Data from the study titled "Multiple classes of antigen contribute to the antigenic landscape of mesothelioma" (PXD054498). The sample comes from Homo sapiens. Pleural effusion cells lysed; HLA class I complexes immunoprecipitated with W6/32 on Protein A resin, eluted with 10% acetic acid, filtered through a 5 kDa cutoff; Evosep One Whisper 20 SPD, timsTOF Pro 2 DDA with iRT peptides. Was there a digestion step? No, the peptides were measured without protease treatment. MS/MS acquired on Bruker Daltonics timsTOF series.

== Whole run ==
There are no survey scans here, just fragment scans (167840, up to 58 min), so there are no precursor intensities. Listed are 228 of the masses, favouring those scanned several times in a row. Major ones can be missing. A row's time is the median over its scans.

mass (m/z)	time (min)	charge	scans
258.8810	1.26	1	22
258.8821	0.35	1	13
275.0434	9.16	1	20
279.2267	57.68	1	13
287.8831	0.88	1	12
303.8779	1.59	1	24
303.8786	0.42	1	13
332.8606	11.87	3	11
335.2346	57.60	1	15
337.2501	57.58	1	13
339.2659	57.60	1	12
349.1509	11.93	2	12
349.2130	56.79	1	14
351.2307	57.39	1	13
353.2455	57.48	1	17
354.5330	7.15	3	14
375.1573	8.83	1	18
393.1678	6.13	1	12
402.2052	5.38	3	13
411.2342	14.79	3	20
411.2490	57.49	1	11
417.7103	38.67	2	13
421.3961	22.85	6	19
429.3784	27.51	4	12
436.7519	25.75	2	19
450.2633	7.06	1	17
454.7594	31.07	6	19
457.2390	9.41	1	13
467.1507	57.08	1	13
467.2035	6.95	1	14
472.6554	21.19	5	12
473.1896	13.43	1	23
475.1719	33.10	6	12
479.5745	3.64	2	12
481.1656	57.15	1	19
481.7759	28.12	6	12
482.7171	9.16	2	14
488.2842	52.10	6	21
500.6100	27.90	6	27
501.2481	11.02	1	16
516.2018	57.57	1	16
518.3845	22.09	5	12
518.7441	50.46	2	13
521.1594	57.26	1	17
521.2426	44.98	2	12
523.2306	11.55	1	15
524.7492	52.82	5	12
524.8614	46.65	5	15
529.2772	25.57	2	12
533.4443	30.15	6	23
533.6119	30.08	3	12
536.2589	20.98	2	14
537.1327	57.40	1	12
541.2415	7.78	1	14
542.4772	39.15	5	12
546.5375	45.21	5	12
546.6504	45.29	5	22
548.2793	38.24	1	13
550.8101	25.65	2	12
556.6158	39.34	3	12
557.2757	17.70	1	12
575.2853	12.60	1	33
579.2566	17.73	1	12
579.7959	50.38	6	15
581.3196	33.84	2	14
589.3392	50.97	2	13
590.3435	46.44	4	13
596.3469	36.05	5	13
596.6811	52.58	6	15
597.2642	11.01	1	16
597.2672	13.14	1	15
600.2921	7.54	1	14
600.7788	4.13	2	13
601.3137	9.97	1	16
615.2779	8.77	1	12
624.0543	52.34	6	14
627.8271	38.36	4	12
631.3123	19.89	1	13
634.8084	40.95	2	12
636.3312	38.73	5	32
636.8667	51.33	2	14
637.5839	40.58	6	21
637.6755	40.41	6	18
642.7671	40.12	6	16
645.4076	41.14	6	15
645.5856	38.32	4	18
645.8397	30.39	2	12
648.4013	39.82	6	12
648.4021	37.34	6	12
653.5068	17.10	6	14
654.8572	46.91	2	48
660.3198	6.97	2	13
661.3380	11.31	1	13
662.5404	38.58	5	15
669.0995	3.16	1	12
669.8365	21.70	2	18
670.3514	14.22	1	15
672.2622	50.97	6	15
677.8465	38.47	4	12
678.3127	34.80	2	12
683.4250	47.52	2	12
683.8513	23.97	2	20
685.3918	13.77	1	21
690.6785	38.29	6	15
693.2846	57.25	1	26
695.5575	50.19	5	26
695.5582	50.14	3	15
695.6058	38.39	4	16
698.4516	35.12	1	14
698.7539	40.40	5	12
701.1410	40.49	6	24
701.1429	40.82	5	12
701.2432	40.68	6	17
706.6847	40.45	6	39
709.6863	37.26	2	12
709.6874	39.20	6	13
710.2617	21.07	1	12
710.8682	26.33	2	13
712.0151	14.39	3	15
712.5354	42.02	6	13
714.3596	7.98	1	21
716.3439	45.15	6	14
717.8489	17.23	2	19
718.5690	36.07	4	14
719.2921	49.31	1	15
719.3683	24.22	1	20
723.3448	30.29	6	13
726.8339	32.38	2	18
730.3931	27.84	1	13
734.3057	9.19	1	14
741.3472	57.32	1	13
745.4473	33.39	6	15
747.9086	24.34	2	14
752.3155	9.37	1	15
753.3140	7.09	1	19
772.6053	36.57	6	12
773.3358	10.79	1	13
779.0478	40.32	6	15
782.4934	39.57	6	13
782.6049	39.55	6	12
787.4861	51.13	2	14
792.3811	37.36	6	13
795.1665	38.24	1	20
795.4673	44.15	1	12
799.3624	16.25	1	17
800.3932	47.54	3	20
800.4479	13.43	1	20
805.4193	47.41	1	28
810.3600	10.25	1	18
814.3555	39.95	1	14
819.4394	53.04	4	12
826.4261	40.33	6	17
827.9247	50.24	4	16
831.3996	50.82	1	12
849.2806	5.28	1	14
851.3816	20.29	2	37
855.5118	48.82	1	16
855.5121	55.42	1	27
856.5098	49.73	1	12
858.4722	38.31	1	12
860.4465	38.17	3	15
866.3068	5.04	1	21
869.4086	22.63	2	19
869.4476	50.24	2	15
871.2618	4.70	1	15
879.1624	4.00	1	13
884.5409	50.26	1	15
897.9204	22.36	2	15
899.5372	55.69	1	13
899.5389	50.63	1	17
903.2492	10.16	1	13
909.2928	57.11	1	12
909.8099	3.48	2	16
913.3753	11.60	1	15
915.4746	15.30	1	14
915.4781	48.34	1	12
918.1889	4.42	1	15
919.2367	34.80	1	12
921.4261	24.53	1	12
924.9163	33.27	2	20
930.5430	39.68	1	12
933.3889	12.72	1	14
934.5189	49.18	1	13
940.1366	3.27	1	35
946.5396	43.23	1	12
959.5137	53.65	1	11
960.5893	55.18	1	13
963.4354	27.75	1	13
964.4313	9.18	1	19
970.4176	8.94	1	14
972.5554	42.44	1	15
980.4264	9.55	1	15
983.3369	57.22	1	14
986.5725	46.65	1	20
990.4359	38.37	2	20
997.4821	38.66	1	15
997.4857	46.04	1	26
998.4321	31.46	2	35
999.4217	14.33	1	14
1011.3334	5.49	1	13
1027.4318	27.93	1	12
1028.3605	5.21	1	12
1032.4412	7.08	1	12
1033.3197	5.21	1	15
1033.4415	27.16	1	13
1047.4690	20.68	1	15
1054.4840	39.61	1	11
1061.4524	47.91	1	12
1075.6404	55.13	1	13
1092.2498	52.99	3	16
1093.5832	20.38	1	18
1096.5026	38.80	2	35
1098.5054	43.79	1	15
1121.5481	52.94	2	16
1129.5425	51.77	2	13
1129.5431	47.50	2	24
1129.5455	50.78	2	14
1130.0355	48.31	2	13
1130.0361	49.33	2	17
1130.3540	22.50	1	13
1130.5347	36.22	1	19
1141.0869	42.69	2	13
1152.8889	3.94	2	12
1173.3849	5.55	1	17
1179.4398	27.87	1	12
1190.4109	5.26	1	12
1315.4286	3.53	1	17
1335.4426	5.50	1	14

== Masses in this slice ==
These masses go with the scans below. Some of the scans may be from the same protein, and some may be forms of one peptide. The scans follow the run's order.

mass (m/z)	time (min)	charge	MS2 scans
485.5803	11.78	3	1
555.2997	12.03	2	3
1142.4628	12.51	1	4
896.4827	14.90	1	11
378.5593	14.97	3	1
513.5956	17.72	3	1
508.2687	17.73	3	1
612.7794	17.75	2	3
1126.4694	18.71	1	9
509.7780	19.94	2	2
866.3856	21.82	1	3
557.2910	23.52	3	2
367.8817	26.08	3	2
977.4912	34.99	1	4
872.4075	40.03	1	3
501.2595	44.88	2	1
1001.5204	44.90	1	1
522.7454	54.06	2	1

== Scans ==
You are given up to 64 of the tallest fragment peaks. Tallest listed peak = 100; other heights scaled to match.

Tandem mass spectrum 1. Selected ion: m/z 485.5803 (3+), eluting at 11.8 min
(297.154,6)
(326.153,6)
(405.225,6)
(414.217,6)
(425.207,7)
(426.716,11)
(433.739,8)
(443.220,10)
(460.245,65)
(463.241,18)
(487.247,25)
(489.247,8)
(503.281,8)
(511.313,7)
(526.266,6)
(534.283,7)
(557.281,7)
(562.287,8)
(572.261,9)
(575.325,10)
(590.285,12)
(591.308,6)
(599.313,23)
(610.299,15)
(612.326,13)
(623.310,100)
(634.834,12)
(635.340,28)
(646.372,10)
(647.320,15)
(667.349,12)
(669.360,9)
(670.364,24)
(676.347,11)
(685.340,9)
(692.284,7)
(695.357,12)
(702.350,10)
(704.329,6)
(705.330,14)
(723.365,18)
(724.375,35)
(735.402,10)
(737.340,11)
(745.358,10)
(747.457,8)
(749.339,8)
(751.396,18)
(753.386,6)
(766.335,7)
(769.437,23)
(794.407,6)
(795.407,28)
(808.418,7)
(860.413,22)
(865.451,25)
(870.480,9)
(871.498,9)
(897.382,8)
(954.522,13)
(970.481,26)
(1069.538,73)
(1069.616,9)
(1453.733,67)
Marked peaks:
460.245 y4
623.310 y5 +Y
751.396 y6 +K
808.418 y7 +G
865.451 y8 +G
1069.538 y10 +GF
599.313 y11++ +K
634.834 y12++ +A
670.364 y13++ +A
443.220 b5
590.285 b6 +F
647.320 b7 +G
704.329 b8 +G
526.266 y10-H2O++
425.207 b5-H2O
572.261 b6-H2O
489.247 b10-H2O++
562.287 a6
Top candidate: DAAKGFGGKYGVER
Match confidence: high, 99%
Source protein: Hematopoietic lineage cell-specific protein (HCLS1, P14317)

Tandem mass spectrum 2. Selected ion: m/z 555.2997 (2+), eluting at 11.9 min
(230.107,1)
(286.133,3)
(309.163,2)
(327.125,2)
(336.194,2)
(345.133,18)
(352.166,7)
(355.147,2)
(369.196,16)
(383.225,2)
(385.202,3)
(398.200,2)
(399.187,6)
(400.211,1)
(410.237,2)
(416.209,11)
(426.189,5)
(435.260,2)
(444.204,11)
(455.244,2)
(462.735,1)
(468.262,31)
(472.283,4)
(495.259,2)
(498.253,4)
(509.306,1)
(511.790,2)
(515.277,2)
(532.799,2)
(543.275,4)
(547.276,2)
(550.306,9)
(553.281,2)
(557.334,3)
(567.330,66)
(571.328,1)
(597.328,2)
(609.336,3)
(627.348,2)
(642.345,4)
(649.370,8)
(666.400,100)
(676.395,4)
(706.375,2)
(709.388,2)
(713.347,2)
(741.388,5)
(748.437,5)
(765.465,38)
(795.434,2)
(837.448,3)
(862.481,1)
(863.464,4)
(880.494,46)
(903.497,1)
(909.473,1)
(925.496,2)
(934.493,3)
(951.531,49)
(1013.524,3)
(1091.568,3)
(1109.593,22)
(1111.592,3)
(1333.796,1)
Marked peaks:
369.196 y3 +HGR
468.262 y4 +V
567.330 y5 +V
666.400 y6 +V
765.465 y7 +V
880.494 y8 +D
951.531 y9 +A
511.790 y10++ +A
230.107 b3 +SAA
345.133 b4 +D
444.204 b5 +V
543.275 b6 +V
642.345 b7 +V
741.388 b8 +V
352.166 y3-NH3
550.306 y5-NH3
649.370 y6-NH3
748.437 y7-NH3
862.481 y8-H2O
863.464 y8-NH3
934.493 y9-NH3
327.125 b4-H2O
426.189 b5-H2O
416.209 a5
515.277 a6
1109.593 p
286.133 ADV internal
336.194 VVH internal
385.202 ADVV internal
435.260 VVVH internal
Top candidate: SAADVVVVHGR
Match confidence: high, 99%
Source protein: 3-ketoacyl-CoA thiolase, peroxisomal (ACAA1, P09110)

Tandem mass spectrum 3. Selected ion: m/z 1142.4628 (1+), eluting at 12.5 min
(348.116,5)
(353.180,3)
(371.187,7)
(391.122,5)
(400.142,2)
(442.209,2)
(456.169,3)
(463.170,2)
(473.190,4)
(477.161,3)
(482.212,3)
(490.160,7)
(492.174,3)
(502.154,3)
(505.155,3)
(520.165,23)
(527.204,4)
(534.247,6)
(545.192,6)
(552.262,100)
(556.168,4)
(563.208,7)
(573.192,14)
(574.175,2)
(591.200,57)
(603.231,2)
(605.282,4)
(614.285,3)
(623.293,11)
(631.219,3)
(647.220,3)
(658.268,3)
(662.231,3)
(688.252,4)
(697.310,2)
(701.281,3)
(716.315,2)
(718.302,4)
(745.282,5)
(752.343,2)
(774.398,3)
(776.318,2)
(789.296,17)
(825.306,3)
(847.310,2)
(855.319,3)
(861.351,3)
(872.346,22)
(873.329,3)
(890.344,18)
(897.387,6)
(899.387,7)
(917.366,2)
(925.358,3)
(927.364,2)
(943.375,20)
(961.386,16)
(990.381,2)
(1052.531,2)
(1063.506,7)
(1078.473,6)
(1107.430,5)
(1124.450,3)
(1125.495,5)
Marked peaks:
552.262 y5
623.293 y6 +A
752.343 y7 +E
899.387 y8 +M(ox)
391.122 b3 +NEM(ox)
520.165 b4 +E
591.200 b5 +A
688.252 b6 +P
789.296 b7 +T
890.344 b8 +T
961.386 b9 +A
534.247 y5-H2O
605.282 y6-H2O
456.169 b4-CH4SO
527.204 b5-CH4SO
573.192 b5-H2O
574.175 b5-NH3
872.346 b8-H2O
873.329 b8-NH3
897.387 b9-CH4SO
943.375 b9-H2O
492.174 a4
563.208 a5
1124.450 p-H2O
348.116 M(ox)EA internal
371.187 APTT internal
477.161 EM(ox)EA internal
Top candidate: NEM(ox)EAPTTAY
Match confidence: high, 99%
Source protein: Hematopoietic lineage cell-specific protein (HCLS1, P14317)

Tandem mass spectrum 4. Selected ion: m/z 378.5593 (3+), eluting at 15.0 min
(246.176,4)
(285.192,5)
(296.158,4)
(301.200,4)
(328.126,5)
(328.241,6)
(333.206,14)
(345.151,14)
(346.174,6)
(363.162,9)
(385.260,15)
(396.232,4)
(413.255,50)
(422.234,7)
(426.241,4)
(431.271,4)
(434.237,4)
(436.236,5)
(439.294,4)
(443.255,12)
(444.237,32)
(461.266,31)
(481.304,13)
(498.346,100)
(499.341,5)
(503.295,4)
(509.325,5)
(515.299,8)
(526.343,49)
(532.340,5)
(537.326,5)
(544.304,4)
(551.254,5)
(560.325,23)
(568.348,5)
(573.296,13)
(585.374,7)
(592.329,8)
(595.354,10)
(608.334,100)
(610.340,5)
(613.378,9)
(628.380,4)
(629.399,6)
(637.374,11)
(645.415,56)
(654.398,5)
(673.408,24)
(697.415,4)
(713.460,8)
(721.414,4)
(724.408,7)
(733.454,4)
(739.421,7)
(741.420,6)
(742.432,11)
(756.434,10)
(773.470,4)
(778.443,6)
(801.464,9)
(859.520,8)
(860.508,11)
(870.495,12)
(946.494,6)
Marked peaks:
246.176 y2 +VK
333.206 y3 +S
461.266 y4 +Q
608.334 y5 +F
721.414 y6 +I
778.443 y7 +G
285.192 b2 +RK
413.255 b4 +AG
526.343 b5 +I
673.408 b6 +F
801.464 b7 +Q
443.255 y4-H2O
444.237 y4-NH3
296.158 y5-NH3++
396.232 b4-NH3
509.325 b5-NH3
870.495 b8-H2O
436.236 b8-NH3++
328.241 a3
385.260 a4
498.346 a5
645.415 a6
773.470 a7
345.151 FQS-H2O internal
363.162 FQS internal
499.341 a5 13C
Top candidate: RKAGIFQSVK
Match confidence: high, 99%
Source protein: Cytochrome c oxidase subunit 6C (COX6C, P09669)

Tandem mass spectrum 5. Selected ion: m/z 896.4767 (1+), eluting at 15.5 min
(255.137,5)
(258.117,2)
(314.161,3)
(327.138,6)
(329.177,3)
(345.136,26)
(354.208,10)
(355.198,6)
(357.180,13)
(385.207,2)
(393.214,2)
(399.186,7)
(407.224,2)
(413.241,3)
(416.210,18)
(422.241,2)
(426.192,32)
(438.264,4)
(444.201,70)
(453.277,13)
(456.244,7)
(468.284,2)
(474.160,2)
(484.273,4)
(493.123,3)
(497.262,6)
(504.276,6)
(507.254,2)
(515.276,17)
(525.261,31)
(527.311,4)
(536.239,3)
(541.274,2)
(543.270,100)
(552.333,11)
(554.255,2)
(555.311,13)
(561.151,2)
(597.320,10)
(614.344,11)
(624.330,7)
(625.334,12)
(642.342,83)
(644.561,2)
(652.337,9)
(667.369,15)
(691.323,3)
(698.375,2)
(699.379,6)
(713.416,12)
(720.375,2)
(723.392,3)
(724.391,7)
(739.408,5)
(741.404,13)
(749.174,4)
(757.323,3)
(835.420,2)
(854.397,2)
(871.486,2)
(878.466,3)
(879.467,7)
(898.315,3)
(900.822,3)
Against scan 2, this peptide measures about 213.12 Da lighter. The peaks in common include that scan's b4, b5, b6, b7 and b8. Shifted by that mass: scan 2's y5 to 354.208 (y3 here), y6 to 453.277 (y4 here), y8 to 667.369 (y6 here).
Marked peaks:
255.137 y2 +VH
354.208 y3 +V
453.277 y4 +V
667.369 y6 +DV
345.136 b4
444.201 b5 +V
543.270 b6 +V
642.342 b7 +V
741.404 b8 +V
426.192 b5-H2O
525.261 b6-H2O
624.330 b7-H2O
723.392 b8-H2O
416.210 a5
515.276 a6
614.344 a7
713.416 a8
878.466 p-H2O
385.207 ADVV internal
Top candidate: SAADVVVVH
Match confidence: high, 99%
Source protein: 3-ketoacyl-CoA thiolase, peroxisomal (ACAA1, P09110)

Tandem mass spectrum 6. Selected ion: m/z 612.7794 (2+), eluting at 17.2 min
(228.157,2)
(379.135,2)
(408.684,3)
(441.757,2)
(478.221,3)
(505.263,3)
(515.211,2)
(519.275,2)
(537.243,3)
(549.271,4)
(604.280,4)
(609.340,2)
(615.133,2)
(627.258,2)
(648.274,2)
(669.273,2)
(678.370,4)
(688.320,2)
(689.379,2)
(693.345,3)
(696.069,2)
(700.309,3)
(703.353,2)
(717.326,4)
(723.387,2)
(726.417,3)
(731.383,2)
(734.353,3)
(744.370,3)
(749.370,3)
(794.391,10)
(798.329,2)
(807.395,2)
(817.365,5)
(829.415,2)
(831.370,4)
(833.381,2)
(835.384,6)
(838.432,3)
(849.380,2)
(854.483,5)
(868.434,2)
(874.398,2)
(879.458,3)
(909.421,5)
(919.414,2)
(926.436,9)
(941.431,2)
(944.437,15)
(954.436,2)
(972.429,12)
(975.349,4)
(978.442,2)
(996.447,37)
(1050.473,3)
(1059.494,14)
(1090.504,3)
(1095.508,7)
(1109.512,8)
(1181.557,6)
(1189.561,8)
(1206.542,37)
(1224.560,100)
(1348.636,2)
Marked peaks:
537.243 y4
693.345 y5 +R
794.391 y6 +T
909.421 y7 +D
996.447 y8 +S
1095.508 y9 +V
688.320 b6
835.384 b7 +F
972.429 b8 +H
1059.494 b9 +S
978.442 y8-H2O
817.365 b7-H2O
954.436 b8-H2O
478.221 b8-NH3++
807.395 a7
604.280 p-NH3++
1224.560 p
Top candidate: EVSDTRFHSF
Match confidence: high, 99%
Source protein: Interleukin-1 receptor-associated kinase 4 (IRAK4, Q9NWZ3)

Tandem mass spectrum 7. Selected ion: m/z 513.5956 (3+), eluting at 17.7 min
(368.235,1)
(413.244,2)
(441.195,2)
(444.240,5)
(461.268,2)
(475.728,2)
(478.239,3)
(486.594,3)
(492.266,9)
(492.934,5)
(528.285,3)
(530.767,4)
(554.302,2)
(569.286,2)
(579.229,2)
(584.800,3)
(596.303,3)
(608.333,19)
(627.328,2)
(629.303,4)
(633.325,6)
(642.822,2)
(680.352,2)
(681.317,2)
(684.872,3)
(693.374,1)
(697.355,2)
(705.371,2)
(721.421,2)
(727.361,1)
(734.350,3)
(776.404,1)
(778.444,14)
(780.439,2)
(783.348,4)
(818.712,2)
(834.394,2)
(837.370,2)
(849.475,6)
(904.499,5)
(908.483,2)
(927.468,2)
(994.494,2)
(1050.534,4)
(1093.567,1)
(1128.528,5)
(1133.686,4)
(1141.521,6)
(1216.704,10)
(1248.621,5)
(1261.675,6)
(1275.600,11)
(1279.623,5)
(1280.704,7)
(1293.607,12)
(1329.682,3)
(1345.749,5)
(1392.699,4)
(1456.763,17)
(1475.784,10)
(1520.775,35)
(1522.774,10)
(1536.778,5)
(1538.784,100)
Compared with scan 4, the neutral mass is about 405.11 Da heavier. Shared peaks include that scan's y4, y5, y6 and y7.
Marked peaks:
461.268 y4
608.333 y5 +F
721.421 y6 +I
778.444 y7 +G
849.475 y8 +A
1133.686 y10 +RK
1280.704 y11 +M(ox)
705.371 y12++ +E
1293.607 b11
1392.699 b12 +V
444.240 y4-NH3
1216.704 y11-CH4SO
1345.749 y12-CH4SO
697.355 b6-CH4SO
530.767 b9-H2O++
1275.600 b11-H2O
492.266 p-CH4SO+++
1538.784 p
Top candidate: EEM(ox)RKAGIFQSVK
Match confidence: fairly high, 90%
Source protein: Cytochrome c oxidase subunit 6C (COX6C, P09669)

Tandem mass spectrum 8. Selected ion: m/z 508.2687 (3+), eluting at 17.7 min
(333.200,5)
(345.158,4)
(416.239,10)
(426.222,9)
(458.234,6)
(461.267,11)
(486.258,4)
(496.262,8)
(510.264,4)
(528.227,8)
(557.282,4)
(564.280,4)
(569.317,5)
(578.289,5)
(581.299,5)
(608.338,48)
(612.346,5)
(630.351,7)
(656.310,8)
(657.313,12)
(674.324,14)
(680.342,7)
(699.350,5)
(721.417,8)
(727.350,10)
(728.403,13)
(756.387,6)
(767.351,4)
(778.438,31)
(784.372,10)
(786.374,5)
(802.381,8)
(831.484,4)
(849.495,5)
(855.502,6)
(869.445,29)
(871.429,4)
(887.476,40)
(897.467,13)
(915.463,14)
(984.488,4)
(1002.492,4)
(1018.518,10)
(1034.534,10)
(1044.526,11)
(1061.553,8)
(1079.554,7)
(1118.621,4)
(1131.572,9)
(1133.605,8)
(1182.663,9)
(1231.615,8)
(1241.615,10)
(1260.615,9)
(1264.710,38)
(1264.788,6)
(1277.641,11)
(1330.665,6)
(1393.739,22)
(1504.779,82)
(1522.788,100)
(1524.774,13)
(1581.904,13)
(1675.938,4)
Compared with scan 7, the neutral mass is about 15.98 Da lighter. The peaks in common include scan 7's y4, y5, y6 and y7. Shifted by that mass: that scan's y11 to 1264.710.
Marked peaks:
461.267 y4
608.338 y5 +F
721.417 y6 +I
778.438 y7 +G
1264.710 y11
1393.739 y12 +E
674.324 b5
802.381 b7 +AG
915.463 b8 +I
458.234 b8++
416.239 y8-H2O++
656.310 b5-H2O
727.350 b6-H2O
784.372 b7-H2O
1044.526 b9-H2O
680.342 b12-NH3++
887.476 a8
1522.788 p
Top candidate: EEMRKAGIFQSVK
Match confidence: high, 99%
Source protein: Cytochrome c oxidase subunit 6C (COX6C, P09669)

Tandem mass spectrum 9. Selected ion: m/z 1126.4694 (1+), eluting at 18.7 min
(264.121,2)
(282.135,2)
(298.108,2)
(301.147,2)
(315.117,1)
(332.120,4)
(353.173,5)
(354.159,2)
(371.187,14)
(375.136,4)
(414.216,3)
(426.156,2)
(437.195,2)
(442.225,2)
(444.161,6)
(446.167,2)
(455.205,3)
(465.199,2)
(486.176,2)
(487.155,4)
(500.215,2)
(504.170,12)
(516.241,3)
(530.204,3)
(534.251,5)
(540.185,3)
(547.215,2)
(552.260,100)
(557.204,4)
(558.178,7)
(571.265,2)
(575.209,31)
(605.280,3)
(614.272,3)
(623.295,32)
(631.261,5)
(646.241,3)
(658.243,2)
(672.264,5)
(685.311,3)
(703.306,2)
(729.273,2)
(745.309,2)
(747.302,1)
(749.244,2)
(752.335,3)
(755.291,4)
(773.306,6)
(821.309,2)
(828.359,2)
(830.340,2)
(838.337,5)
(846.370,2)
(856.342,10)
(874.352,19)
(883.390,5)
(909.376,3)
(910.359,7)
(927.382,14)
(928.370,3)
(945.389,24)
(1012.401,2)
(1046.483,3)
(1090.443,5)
Against scan 3, the neutral mass is about 15.99 Da lighter. Shared peaks include scan 3's y5, y6 and y7. Moved by the same mass: that scan's b3 to 375.136, b4 to 504.170, b5 to 575.209, b6 to 672.264, b7 to 773.306.
Marked peaks:
354.159 y3 +TAY
455.205 y4 +T
552.260 y5 +P
623.295 y6 +A
752.335 y7 +E
883.390 y8 +M
1012.401 y9 +E
375.136 b3 +NEM
504.170 b4 +E
575.209 b5 +A
672.264 b6 +P
773.306 b7 +T
874.352 b8 +T
945.389 b9 +A
437.195 y4-H2O
534.251 y5-H2O
605.280 y6-H2O
557.204 b5-H2O
558.178 b5-NH3
755.291 b7-H2O
856.342 b8-H2O
927.382 b9-H2O
928.370 b9-NH3
547.215 a5
745.309 a7
332.120 MEA internal
371.187 APTT internal
Top candidate: NEMEAPTTAY
Match confidence: high, 99%
Source protein: Hematopoietic lineage cell-specific protein (HCLS1, P14317)

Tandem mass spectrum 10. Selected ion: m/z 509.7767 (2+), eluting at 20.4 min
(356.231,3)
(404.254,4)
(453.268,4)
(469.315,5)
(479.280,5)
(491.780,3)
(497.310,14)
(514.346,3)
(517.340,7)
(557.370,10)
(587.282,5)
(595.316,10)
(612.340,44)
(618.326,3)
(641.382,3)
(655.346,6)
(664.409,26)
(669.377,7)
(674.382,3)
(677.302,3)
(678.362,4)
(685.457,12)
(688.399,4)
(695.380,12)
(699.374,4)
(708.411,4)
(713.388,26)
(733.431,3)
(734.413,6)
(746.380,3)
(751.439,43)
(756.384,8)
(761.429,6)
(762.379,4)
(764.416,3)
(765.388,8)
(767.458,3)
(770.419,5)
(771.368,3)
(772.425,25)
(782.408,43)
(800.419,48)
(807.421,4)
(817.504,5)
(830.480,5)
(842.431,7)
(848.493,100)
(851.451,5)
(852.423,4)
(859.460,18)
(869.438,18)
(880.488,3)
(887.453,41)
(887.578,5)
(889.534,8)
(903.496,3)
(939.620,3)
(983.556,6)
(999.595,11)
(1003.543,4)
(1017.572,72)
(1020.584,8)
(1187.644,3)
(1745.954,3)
Marked peaks:
497.310 b4
612.340 b5 +D
713.388 b6 +T
800.419 b7 +S
887.453 b8 +S
595.316 b5-NH3
695.380 b6-H2O
782.408 b7-H2O
869.438 b8-H2O
356.231 a3
469.315 a4
772.425 a7
859.460 a8
Top candidate: QRVLDTSSL
Match confidence: high, 99%
Source protein: Regulatory-associated protein of mTOR (RPTOR, Q8N122)

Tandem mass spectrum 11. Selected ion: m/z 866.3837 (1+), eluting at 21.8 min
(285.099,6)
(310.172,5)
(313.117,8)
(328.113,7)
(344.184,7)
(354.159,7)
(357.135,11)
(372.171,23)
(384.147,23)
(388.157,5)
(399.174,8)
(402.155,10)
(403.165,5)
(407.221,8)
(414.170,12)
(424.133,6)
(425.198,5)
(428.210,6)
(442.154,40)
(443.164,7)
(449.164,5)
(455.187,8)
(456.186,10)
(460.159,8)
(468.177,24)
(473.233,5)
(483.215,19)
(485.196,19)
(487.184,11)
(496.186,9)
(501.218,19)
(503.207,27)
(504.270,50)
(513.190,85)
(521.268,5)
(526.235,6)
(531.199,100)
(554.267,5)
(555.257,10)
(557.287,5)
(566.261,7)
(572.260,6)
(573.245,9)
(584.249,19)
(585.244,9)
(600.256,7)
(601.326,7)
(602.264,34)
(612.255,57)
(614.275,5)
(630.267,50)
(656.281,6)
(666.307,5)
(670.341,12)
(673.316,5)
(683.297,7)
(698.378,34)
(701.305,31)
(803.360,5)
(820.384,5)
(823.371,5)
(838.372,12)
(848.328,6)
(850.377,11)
Marked peaks:
407.221 y4
521.268 y6 +GG
460.159 b5
531.199 b6 +A
630.267 b7 +V
701.305 b8 +A
442.154 b5-H2O
513.190 b6-H2O
612.255 b7-H2O
683.297 b8-H2O
503.207 a6
602.264 a7
673.316 a8
443.164 b5-H2O 13C
Top candidate: EESGGAVAF
Match confidence: high, 99%
Source protein: Regulatory-associated protein of mTOR (RPTOR, Q8N122)

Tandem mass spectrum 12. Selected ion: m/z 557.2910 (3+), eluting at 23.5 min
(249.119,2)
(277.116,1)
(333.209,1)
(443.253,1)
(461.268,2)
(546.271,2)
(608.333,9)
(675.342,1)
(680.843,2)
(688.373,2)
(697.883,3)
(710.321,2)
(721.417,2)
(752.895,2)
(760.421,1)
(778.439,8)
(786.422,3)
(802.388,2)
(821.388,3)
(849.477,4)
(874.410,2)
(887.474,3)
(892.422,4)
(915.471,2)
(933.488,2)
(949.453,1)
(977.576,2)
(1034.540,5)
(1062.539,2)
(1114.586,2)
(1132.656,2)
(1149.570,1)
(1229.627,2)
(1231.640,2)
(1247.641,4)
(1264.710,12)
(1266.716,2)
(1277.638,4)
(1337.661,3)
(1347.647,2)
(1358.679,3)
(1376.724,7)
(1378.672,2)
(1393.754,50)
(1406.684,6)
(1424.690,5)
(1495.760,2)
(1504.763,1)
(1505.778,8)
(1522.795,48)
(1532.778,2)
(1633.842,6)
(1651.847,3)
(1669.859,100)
Against scan 8, this peptide measures about 147.07 Da heavier. Recurring here: scan 8's y4, y5, y6, y7, y11 and y12. Shifted by that mass: scan 8's b5 to 821.388 (b6 here), b7 to 949.453 (b8 here), b8 to 1062.539 (b9 here).
Marked peaks:
333.209 y3 +SVK
461.268 y4 +Q
608.333 y5 +F
721.417 y6 +I
778.439 y7 +G
849.477 y8 +A
977.576 y9 +K
1264.710 y11 +MR
1393.754 y12 +E
1522.795 y13 +E
277.116 b2 +FE
821.388 b6
892.422 b7 +A
949.453 b8 +G
1062.539 b9 +I
1337.661 b11 +FQ
1424.690 b12 +S
443.253 y4-H2O
760.421 y7-H2O
1376.724 y12-NH3
688.373 y12-H2O++
1504.763 y13-H2O
752.895 y13-H2O++
874.410 b7-H2O
1406.684 b12-H2O
249.119 a2
1034.540 a9
1669.859 p
Top candidate: FEEMRKAGIFQSVK
Match confidence: high, 99%
Source protein: Cytochrome c oxidase subunit 6C (COX6C, P09669)

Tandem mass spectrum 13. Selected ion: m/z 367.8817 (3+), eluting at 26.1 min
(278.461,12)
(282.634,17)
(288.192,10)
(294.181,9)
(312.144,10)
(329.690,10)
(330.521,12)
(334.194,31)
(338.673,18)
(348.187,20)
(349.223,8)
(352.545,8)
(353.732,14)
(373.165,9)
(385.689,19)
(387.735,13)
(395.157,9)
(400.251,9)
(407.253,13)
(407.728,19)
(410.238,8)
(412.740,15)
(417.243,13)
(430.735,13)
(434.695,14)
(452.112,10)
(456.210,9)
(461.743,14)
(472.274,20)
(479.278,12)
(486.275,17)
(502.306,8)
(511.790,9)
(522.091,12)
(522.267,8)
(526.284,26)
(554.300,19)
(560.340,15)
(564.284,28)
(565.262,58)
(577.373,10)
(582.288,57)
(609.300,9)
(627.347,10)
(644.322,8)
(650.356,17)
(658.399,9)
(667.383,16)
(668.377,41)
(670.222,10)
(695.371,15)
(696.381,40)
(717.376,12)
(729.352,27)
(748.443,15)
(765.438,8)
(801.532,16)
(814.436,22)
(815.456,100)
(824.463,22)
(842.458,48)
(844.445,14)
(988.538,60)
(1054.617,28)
Marked peaks: none made
Top candidate: no confident match

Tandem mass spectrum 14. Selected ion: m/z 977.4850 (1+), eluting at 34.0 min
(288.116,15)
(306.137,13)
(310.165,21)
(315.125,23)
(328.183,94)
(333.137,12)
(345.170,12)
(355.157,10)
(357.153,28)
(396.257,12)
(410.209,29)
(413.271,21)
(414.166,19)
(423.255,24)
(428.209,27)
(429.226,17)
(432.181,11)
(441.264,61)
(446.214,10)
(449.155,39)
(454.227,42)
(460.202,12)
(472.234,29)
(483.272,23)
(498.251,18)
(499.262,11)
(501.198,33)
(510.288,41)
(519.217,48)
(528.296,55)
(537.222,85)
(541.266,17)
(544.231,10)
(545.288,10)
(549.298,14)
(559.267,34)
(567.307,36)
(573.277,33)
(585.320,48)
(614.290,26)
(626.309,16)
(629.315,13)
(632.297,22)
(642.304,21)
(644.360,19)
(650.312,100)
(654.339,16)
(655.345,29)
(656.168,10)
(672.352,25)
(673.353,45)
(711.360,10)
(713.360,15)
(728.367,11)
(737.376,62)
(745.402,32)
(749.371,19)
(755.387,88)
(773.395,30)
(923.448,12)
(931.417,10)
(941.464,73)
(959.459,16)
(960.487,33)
Marked peaks:
306.137 y2 +TW
537.222 y5 +SGS
650.312 y6 +I
749.371 y7 +V
328.183 b3 +EVV
441.264 b4 +I
528.296 b5 +S
585.320 b6 +G
672.352 b7 +S
773.395 b8 +T
432.181 y4-H2O
519.217 y5-H2O
632.297 y6-H2O
423.255 b4-H2O
510.288 b5-H2O
567.307 b6-H2O
654.339 b7-H2O
755.387 b8-H2O
413.271 a4
644.360 a7
745.402 a8
959.459 p-H2O
333.137 SGST internal
345.170 ISGS internal
Top candidate: EVVISGSTW
Match confidence: high, 99%
Source protein: E3 ubiquitin-protein ligase Midline-1 (MID1, O15344)

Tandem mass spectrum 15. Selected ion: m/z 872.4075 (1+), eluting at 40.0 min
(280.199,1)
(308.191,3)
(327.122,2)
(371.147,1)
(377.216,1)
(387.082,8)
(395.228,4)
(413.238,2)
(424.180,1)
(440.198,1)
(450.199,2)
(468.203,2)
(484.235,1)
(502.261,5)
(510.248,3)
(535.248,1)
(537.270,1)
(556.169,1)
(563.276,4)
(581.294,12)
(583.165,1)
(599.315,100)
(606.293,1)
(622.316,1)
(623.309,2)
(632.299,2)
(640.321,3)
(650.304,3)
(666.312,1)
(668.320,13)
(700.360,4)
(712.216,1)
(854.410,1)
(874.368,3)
Marked peaks:
502.261 y4
599.315 y5 +P
700.360 y6 +T
371.147 b4
468.203 b5 +P
581.294 b6 +L
668.320 b7 +S
450.199 b5-H2O
563.276 b6-H2O
650.304 b7-H2O
640.321 a7
854.410 p-H2O
308.191 PPL internal
395.228 PPLS internal
Top candidate: DGTPPLSW
Match confidence: high, 99%
Source protein: Interleukin-1 receptor-associated kinase 4 (IRAK4, Q9NWZ3)

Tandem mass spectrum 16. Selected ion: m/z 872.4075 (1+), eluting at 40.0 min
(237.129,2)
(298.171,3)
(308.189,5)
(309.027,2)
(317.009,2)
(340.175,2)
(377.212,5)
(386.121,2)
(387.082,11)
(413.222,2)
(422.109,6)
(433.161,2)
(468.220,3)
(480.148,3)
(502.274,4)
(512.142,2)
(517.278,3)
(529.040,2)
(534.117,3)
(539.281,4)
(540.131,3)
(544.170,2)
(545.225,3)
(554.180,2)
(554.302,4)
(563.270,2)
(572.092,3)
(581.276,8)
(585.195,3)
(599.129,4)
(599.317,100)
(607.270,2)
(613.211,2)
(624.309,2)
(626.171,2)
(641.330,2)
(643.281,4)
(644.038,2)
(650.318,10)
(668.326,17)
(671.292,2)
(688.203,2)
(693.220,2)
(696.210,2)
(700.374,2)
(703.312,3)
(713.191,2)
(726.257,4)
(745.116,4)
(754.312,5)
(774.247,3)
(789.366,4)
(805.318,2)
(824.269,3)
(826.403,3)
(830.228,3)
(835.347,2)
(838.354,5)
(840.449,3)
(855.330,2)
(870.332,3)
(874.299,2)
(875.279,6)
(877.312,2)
Same precursor as scan 15 and at about the same time. Shared peaks include that scan's b7, y4, y5 and y6.
Marked peaks:
502.274 y4
599.317 y5 +P
700.374 y6 +T
468.220 b5
581.276 b6 +L
668.326 b7 +S
563.270 b6-H2O
650.318 b7-H2O
Top candidate: DGTPPLSW
Match confidence: high, 99%
Source protein: Interleukin-1 receptor-associated kinase 4 (IRAK4, Q9NWZ3)

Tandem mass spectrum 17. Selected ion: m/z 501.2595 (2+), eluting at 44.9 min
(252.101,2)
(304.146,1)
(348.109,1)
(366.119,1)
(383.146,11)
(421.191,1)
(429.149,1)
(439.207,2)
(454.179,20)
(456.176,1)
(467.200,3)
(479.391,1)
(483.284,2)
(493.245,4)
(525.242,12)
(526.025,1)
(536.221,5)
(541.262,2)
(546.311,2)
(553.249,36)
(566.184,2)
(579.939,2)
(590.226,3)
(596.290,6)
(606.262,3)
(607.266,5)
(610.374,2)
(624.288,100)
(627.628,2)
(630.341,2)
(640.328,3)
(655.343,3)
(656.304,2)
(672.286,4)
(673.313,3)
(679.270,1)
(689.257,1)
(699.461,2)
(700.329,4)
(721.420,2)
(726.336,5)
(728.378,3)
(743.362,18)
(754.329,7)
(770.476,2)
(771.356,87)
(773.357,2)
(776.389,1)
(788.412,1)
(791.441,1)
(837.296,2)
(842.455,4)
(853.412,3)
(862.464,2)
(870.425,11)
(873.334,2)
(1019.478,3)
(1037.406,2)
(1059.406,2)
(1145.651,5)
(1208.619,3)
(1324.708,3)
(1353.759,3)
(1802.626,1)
Marked peaks:
252.101 b2 +NH
383.146 b3 +M
454.179 b4 +A
553.249 b5 +V
624.288 b6 +A
771.356 b7 +F
870.425 b8 +V
366.119 b3-NH3
536.221 b5-NH3
607.266 b6-NH3
754.329 b7-NH3
853.412 b8-NH3
596.290 a6
743.362 a7
439.207 HMAV internal
Top candidate: NHMAVAFVL
Match confidence: high, 99%
Source protein: Cytochrome c oxidase subunit 6C (COX6C, P09669)

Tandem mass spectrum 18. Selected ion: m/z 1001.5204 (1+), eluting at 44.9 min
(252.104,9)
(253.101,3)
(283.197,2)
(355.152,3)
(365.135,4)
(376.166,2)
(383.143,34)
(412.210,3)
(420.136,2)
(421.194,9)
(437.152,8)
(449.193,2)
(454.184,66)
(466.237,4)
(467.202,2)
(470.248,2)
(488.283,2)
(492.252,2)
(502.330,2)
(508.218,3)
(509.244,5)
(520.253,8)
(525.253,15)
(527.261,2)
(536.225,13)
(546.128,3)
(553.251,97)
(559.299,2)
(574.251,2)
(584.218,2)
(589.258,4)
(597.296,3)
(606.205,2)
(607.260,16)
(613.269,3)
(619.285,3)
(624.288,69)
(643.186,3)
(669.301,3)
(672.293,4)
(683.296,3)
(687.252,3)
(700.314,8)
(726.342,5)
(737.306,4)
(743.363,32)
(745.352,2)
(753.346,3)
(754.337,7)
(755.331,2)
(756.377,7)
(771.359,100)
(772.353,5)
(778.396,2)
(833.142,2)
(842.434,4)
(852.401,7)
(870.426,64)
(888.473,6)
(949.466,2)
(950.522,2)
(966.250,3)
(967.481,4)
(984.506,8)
Same neutral mass as scan 17, in a different charge state and at about the same time. The peaks in common include scan 17's b2, b3, b4, b5, b6, b7 and b8.
Marked peaks:
252.104 b2 +NH
383.143 b3 +M
454.184 b4 +A
553.251 b5 +V
624.288 b6 +A
771.359 b7 +F
870.426 b8 +V
437.152 b4-NH3
536.225 b5-NH3
607.260 b6-NH3
753.346 b7-H2O
754.337 b7-NH3
852.401 b8-H2O
355.152 a3
525.253 a5
743.363 a7
842.434 a8
984.506 p-NH3
755.331 b7-NH3 13C
772.353 b7 13C
Top candidate: NHMAVAFVL
Match confidence: high, 99%
Source protein: Cytochrome c oxidase subunit 6C (COX6C, P09669)

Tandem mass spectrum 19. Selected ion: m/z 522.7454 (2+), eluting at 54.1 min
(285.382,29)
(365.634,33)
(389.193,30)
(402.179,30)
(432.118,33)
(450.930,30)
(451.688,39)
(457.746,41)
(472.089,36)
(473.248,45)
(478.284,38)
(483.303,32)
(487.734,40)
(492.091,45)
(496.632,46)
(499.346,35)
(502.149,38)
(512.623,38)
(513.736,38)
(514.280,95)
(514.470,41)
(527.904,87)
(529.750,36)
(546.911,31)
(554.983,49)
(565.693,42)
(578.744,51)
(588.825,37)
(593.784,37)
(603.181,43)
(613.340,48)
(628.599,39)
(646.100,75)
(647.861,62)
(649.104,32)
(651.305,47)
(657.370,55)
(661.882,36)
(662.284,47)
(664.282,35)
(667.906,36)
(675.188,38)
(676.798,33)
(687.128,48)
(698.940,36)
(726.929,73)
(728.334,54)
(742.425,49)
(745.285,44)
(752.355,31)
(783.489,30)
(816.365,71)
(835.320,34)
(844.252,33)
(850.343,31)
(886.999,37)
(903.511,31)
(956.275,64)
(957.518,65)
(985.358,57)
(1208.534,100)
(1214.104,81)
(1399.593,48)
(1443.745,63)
Marked peaks: none made
Top candidate: unknown

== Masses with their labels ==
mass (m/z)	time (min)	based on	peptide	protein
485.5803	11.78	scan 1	DAAKGFGGKYGVER	HCLS1
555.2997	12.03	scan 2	SAADVVVVHGR	ACAA1
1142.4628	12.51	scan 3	NEM(ox)EAPTTAY	HCLS1
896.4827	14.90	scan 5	SAADVVVVH	ACAA1
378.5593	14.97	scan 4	RKAGIFQSVK	COX6C
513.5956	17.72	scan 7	EEM(ox)RKAGIFQSVK	COX6C
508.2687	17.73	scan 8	EEMRKAGIFQSVK	COX6C
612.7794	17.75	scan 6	EVSDTRFHSF	IRAK4
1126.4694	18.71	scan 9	NEMEAPTTAY	HCLS1
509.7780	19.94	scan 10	QRVLDTSSL	RPTOR
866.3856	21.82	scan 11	EESGGAVAF	RPTOR
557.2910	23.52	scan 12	FEEMRKAGIFQSVK	COX6C
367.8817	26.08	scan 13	unassigned	-
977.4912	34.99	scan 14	EVVISGSTW	MID1
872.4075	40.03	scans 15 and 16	DGTPPLSW	IRAK4
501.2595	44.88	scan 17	NHMAVAFVL	COX6C
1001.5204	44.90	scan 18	NHMAVAFVL	COX6C
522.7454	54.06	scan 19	unassigned	-

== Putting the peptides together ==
- Scans 1, 3 and 9: 2 peptides of Hematopoietic lineage cell-specific protein (HCLS1, P14317). These scans cover residues 115-128 and 213-222 of its 486 residues.
- Scans 2 and 5: 2 peptides of 3-ketoacyl-CoA thiolase, peroxisomal (ACAA1, P09110). These scans cover residues 34-44 of its 424 residues.
- Scans 4, 7, 8, 12, 17 and 18: 4 peptides of Cytochrome c oxidase subunit 6C (COX6C, P09669). These scans cover residues 21-29 and 62-75 of its 75 residues.
- Scans 6, 15 and 16: 2 peptides of Interleukin-1 receptor-associated kinase 4 (IRAK4, Q9NWZ3). These scans cover residues 159-168 and 278-285 of its 460 residues.
- Scans 10 and 11: 2 peptides of Regulatory-associated protein of mTOR (RPTOR, Q8N122). These scans cover residues 746-754 and 848-856 of its 1335 residues.